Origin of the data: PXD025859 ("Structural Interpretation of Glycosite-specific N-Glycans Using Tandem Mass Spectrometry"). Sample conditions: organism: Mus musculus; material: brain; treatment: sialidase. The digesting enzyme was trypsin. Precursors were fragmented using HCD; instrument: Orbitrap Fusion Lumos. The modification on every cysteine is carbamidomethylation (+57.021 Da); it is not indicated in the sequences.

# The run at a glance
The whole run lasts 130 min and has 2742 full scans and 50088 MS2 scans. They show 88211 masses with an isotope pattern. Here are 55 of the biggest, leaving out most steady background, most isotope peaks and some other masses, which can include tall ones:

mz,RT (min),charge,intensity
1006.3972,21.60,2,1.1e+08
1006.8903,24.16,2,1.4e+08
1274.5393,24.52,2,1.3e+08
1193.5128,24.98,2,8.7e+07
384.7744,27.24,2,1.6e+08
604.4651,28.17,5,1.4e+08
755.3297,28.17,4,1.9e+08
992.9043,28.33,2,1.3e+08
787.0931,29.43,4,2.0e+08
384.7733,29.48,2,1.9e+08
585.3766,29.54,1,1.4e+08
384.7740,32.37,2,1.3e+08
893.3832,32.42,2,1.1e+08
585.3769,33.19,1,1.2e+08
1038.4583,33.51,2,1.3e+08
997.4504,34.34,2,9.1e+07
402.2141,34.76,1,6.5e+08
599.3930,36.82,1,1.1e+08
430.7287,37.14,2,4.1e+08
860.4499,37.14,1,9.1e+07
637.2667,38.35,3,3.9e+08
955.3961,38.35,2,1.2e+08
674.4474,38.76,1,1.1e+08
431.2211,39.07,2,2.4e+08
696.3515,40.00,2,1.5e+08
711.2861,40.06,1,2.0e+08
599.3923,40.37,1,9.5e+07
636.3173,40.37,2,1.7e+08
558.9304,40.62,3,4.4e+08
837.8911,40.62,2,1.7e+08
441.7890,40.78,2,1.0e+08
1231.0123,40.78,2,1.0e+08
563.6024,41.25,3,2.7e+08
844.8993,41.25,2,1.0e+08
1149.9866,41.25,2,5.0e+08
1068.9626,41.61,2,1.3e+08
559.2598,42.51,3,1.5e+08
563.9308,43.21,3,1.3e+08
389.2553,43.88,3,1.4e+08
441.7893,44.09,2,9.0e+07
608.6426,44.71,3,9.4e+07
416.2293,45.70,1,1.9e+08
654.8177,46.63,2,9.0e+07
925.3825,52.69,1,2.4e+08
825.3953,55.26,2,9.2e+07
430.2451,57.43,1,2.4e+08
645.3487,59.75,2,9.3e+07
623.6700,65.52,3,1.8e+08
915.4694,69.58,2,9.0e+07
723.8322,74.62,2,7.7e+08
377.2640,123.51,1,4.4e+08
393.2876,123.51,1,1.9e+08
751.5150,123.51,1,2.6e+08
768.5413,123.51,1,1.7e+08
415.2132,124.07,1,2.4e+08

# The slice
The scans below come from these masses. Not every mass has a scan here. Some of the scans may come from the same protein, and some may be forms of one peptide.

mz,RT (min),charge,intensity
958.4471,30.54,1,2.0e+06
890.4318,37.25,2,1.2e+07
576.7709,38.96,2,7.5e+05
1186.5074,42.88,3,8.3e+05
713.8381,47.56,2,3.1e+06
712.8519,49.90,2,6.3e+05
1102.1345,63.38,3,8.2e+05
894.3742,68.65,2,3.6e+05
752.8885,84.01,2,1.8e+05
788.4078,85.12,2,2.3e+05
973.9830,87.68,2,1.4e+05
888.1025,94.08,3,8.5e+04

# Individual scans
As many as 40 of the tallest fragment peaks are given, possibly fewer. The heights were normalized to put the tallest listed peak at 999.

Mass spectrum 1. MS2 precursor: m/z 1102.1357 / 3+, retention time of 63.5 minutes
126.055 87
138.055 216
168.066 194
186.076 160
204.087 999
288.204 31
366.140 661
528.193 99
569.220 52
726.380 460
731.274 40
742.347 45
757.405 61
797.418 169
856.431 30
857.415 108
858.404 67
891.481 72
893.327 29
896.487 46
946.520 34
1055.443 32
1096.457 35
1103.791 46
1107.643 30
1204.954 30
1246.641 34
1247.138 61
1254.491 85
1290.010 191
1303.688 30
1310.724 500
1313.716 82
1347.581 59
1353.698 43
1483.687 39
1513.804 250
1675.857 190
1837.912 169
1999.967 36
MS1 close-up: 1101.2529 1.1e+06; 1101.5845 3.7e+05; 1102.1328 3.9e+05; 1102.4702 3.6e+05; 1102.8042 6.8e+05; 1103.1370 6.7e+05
Ranking:
1. GHCQEGLCICEEGYQGPDCSAVAPPEDLR | weak, 60%
From: Tenascin-R (Tnr, Q8BYI9), if the peptide is right
Annotated peaks: y2 = 288.20, y6 = 726.38, y14²⁺ = 742.35, y7 = 797.42, y8 = 896.49, b9 = 1055.44, parent-NH3³⁺ = 1096.46, b21²⁺ = 1204.95, b22²⁺ = 1254.49, b23²⁺ = 1290.01, y14 = 1483.69

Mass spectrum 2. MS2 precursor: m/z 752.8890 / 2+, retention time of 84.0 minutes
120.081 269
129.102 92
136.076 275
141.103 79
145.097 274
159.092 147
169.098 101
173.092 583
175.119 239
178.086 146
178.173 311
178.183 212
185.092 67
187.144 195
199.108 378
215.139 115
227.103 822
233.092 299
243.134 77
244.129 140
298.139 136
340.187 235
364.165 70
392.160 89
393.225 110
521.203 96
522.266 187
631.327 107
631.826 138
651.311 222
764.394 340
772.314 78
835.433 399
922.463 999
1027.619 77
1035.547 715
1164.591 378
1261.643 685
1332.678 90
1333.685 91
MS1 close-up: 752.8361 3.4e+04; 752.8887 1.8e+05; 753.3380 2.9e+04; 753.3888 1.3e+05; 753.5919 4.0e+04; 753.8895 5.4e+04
Ranking:
1. TAAPELSALEEAFR | very strong, 99%
From: Tubulin polymerization-promoting protein (Tppp, Q7TQD2)
Annotated peaks: imm. F = 120.08, AP-CO internal = 141.10, a2 = 145.10, AP internal = 169.10, b2 = 173.09, y1 = 175.12, PE-CO internal = 199.11, EL-CO internal = 215.14, PE internal = 227.10, EL internal = 243.13, b3 = 244.13, APE internal = 298.14, PEL internal = 340.19, y3 = 393.23, y4 = 522.27, y11²⁺ = 631.33, y11²⁺ M+1 = 631.83, y5 = 651.31, y6 = 764.39, y7 = 835.43, y8 = 922.46, y9 = 1035.55, y10 = 1164.59, y11 = 1261.64, y12 = 1332.68, y12 M+1 = 1333.69

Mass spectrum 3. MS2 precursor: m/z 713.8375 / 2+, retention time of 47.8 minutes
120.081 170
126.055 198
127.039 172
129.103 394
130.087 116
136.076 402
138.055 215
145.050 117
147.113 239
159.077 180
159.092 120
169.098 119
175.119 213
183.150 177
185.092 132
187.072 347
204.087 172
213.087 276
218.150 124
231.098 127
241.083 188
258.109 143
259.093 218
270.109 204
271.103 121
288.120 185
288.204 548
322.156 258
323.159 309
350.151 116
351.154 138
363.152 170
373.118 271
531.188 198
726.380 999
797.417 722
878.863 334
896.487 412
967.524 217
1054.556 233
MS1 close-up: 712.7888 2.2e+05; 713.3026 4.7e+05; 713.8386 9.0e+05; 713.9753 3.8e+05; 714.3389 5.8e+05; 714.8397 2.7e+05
Ranking:
1. PDCSAVAPPEDLR | very strong, 99%
From: Tenascin-R (Tnr, Q8BYI9)
Annotated peaks: SA internal = 159.08, AP internal = 169.10, y1 = 175.12, a2 = 185.09, b2 = 213.09, y2 = 288.20, b3 = 373.12, b5 = 531.19, y6 = 726.38, y7 = 797.42, y8 = 896.49, y9 = 967.52, y10 = 1054.56

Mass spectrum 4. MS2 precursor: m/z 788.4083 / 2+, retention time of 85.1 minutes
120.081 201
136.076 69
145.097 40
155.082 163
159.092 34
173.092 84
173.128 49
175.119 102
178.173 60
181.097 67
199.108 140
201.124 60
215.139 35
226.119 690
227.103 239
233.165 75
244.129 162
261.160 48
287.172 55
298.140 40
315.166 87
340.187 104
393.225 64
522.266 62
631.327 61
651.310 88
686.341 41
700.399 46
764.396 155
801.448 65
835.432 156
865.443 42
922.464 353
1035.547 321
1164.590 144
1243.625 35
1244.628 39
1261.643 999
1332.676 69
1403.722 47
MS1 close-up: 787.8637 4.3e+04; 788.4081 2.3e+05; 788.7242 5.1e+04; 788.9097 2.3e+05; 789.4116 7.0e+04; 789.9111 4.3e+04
Against scan 2, this peptide measures about 71.04 Da heavier. Shared peaks include that scan's y6, y7, y8, y9, y10, y11, y11²⁺ and y12. Moved by the same mass: that scan's b2 to 244.13 (b3 here), b3 to 315.17 (b4 here).
Ranking:
1. ATAAPELSALEEAFR | very strong, 99%
From: Tubulin polymerization-promoting protein (Tppp, Q7TQD2)
Annotated peaks: imm. F = 120.08, a2 = 145.10, b2-H2O = 155.08, b2 = 173.09, LS-CO internal = 173.13, y1 = 175.12, PE-CO internal = 199.11, LS internal = 201.12, b3-H2O = 226.12, PE internal = 227.10, b3 = 244.13, a4 = 287.17, APE internal = 298.14, b4 = 315.17, PEL internal = 340.19, y3 = 393.23, y4 = 522.27, y11²⁺ = 631.33, y5 = 651.31, y6 = 764.40, y7 = 835.43, y8 = 922.46, y9 = 1035.55, y10 = 1164.59, y11-H2O = 1243.63, y11-NH3 = 1244.63, y11 = 1261.64, y12 = 1332.68, y13 = 1403.72

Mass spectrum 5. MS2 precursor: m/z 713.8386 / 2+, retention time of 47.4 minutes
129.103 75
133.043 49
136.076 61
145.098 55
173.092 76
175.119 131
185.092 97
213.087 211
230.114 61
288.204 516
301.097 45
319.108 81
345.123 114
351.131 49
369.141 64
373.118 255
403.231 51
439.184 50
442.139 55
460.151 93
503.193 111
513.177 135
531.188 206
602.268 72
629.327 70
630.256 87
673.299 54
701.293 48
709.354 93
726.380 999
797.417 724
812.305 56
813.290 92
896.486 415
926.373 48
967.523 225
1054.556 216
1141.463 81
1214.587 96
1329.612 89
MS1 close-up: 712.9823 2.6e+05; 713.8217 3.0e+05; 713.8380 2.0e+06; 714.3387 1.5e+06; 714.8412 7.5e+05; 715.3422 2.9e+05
The same precursor as scan 3 and at about the same time. Recurring here: that scan's b5, y1, y2, y6, y7, y8, y9 and y10.
Ranking:
1. PDCSAVAPPEDLR | very strong, 99%
From: Tenascin-R (Tnr, Q8BYI9)
Annotated peaks: imm. C(cam) = 133.04, y1 = 175.12, a2 = 185.09, b2 = 213.09, y2 = 288.20, CSA-H2O internal = 301.10, CSA internal = 319.11, a3 = 345.12, b3 = 373.12, y3 = 403.23, PPED internal = 439.18, b4-H2O = 442.14, b4 = 460.15, a5 = 503.19, b5-H2O = 513.18, b5 = 531.19, y5 = 629.33, b6 = 630.26, a7 = 673.30, b7 = 701.29, y6-NH3 = 709.35, y6 = 726.38, y7 = 797.42, y8 = 896.49, y9 = 967.52, y10 = 1054.56, y11 = 1214.59, y12 = 1329.61

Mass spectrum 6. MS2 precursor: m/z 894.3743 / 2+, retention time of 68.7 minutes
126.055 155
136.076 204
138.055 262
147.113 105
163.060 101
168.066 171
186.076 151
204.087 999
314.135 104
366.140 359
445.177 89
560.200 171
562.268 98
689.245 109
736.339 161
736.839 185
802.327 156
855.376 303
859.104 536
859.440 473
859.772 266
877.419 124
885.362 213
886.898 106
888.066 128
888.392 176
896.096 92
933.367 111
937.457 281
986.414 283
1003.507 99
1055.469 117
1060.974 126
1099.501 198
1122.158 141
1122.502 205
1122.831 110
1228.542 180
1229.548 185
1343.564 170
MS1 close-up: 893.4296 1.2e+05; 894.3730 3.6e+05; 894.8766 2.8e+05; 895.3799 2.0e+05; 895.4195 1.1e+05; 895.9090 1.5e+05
Ranking:
1. PSEMDELMSEEAYEK | very strong, 99%
From: Glycine cleavage system H protein, mitochondrial (Gcsh, Q91WK5)
Annotated peaks: imm. Y = 136.08, y1 = 147.11, b3 = 314.14, b4 = 445.18, b5 = 560.20, b6 = 689.25, b7 = 802.33, y7 = 855.38, parent-H2O²⁺ = 885.36, b8 = 933.37, y8 = 986.41, y9 = 1099.50, y10 = 1228.54, y10 M+1 = 1229.55, y11 = 1343.56

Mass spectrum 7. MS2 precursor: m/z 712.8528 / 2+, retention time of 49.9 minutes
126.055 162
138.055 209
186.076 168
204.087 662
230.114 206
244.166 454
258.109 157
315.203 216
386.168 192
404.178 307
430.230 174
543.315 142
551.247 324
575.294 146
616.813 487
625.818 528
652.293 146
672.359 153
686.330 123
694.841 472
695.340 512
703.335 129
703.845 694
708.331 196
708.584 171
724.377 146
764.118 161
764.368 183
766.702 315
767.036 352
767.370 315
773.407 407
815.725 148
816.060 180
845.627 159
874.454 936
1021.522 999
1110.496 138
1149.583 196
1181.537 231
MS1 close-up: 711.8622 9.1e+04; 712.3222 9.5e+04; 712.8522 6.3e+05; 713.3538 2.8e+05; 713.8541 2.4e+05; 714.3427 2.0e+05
Ranking:
1. SSTQFTTEIDAPK | very strong, 99%
From: Tenascin-R (Tnr, Q8BYI9)
Annotated peaks: TQ internal = 230.11, y2 = 244.17, b3-H2O = 258.11, y3 = 315.20, b4-H2O = 386.17, b4 = 404.18, y4 = 430.23, y5 = 543.32, b5 = 551.25, y10²⁺ = 575.29, y11-H2O²⁺ = 616.81, y11²⁺ = 625.82, b6 = 652.29, y6 = 672.36, parent-H2O²⁺ = 703.85, y7 = 773.41, y8 = 874.45, y9 = 1021.52, b10 = 1110.50, y10 = 1149.58, b11 = 1181.54

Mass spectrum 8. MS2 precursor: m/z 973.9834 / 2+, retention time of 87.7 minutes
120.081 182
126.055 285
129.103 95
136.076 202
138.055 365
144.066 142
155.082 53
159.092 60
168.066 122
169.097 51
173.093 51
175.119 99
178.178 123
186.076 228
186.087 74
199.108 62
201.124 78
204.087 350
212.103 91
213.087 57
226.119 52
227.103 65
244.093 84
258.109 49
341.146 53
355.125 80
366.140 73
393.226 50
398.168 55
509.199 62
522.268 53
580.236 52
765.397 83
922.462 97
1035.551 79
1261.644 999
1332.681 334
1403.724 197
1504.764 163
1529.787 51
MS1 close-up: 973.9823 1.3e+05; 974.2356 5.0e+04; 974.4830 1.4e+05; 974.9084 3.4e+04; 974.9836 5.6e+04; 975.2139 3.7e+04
Relative to scan 4, this peptide measures about 371.15 Da heavier. Recurring here: that scan's y1, y3, y4, y8, y9, y11, y12 and y13.
Ranking:
1. ANEGATAAPELSALEEAFR | very strong, 99%
From: Tubulin polymerization-promoting protein (Tppp, Q7TQD2)
Annotated peaks: imm. F = 120.08, AT-H2O internal = 155.08, AP internal = 169.10, AT internal = 173.09, y1 = 175.12, b2 = 186.09, PE-CO internal = 199.11, LS internal = 201.12, PE internal = 227.10, NE internal = 244.09, EGA internal = 258.11, b4-NH3 = 355.13, y3 = 393.23, y4 = 522.27, y8 = 922.46, y9 = 1035.55, y11 = 1261.64, y12 = 1332.68, y13 = 1403.72, y14 = 1504.76

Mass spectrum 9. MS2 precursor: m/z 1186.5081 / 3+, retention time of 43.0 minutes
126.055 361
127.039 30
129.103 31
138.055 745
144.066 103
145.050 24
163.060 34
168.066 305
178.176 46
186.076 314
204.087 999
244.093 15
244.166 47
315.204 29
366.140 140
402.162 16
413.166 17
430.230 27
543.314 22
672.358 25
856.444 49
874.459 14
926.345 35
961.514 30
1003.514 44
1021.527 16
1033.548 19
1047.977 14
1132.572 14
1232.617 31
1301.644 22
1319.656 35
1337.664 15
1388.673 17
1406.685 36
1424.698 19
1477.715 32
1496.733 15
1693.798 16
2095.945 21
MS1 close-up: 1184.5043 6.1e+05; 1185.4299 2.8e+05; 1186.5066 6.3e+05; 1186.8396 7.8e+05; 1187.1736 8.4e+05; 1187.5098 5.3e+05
Ranking: no reliable match

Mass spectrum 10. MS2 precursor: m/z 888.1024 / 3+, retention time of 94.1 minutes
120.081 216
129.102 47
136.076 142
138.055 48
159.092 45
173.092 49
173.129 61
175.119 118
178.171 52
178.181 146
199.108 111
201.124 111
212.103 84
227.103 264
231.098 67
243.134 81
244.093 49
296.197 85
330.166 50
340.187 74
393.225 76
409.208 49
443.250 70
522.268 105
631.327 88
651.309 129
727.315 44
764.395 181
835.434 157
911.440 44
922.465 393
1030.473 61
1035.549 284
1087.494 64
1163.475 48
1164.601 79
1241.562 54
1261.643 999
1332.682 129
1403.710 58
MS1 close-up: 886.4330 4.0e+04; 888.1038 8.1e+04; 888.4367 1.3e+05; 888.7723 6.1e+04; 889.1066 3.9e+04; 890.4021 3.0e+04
Compared with scan 8, this peptide measures about 715.33 Da heavier. Recurring here: that scan's y1, y3, y4, y8, y9, y11, y12 and y13.
Ranking:
1. LSLESEGANEGATAAPELSALEEAFR | very strong, 99%
From: Tubulin polymerization-promoting protein (Tppp, Q7TQD2)
Annotated peaks: imm. F = 120.08, AT internal = 173.09, a2 = 173.13, y1 = 175.12, PE-CO internal = 199.11, b2 = 201.12, PE internal = 227.10, LE internal = 243.13, NE internal = 244.09, b3-H2O = 296.20, SLE internal = 330.17, PEL internal = 340.19, y3 = 393.23, b4 = 443.25, y4 = 522.27, y11²⁺ = 631.33, y5 = 651.31, y6 = 764.40, y7 = 835.43, y8 = 922.47, b10 = 1030.47, y9 = 1035.55, b11 = 1087.49, y10 = 1164.60, b13-H2O = 1241.56, y11 = 1261.64, y12 = 1332.68, y13 = 1403.71

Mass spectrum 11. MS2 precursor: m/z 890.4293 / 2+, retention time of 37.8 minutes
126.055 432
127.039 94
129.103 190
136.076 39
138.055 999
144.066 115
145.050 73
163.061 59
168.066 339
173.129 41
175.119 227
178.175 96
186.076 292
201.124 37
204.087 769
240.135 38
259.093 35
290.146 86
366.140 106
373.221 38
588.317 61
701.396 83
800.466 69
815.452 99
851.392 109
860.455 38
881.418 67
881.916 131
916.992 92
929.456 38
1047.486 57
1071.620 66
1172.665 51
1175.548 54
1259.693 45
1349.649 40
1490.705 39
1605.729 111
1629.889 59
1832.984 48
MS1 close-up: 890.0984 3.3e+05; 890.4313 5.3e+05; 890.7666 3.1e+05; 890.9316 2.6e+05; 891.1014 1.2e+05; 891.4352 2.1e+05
Ranking:
1. SLSYHQGRPFSTEDR | strong, 85%
From: Tenascin-R (Tnr, Q8BYI9)
Annotated peaks: imm. Y = 136.08, a2 = 173.13, y1 = 175.12, b2 = 201.12, y2 = 290.15, y7 = 851.39, parent-H2O²⁺ = 881.42, parent-NH3²⁺ = 881.92, b8 = 929.46, y9-NH3 = 1047.49, y10-NH3 = 1175.55, b13 = 1490.71, b14 = 1605.73

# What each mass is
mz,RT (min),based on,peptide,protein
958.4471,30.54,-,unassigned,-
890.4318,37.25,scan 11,SLSYHQGRPFSTEDR,Tnr
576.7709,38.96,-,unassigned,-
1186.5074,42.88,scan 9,unassigned,-
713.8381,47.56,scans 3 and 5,PDCSAVAPPEDLR,Tnr
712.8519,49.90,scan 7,SSTQFTTEIDAPK,Tnr
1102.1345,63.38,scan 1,GHCQEGLCICEEGYQGPDCSAVAPPEDLR (uncertain),"Tnr, if the peptide is right"
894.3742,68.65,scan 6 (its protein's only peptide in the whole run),PSEMDELMSEEAYEK,Gcsh (rests on one peptide)
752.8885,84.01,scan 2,TAAPELSALEEAFR,Tppp
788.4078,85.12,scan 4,ATAAPELSALEEAFR,Tppp
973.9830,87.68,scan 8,ANEGATAAPELSALEEAFR,Tppp
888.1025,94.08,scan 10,LSLESEGANEGATAAPELSALEEAFR,Tppp

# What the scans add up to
- Scans 2, 4, 8 and 10: 4 peptides of Tubulin polymerization-promoting protein (Tppp, Q7TQD2). These scans cover residues 30-55 of its 218 residues.
- Scans 3, 5, 7 and 11: 3 peptides of Tenascin-R (Tnr, Q8BYI9). These scans cover residues 321-333, 586-598 and 1267-1281 of its 1358 residues. Scan 1 may belong here too.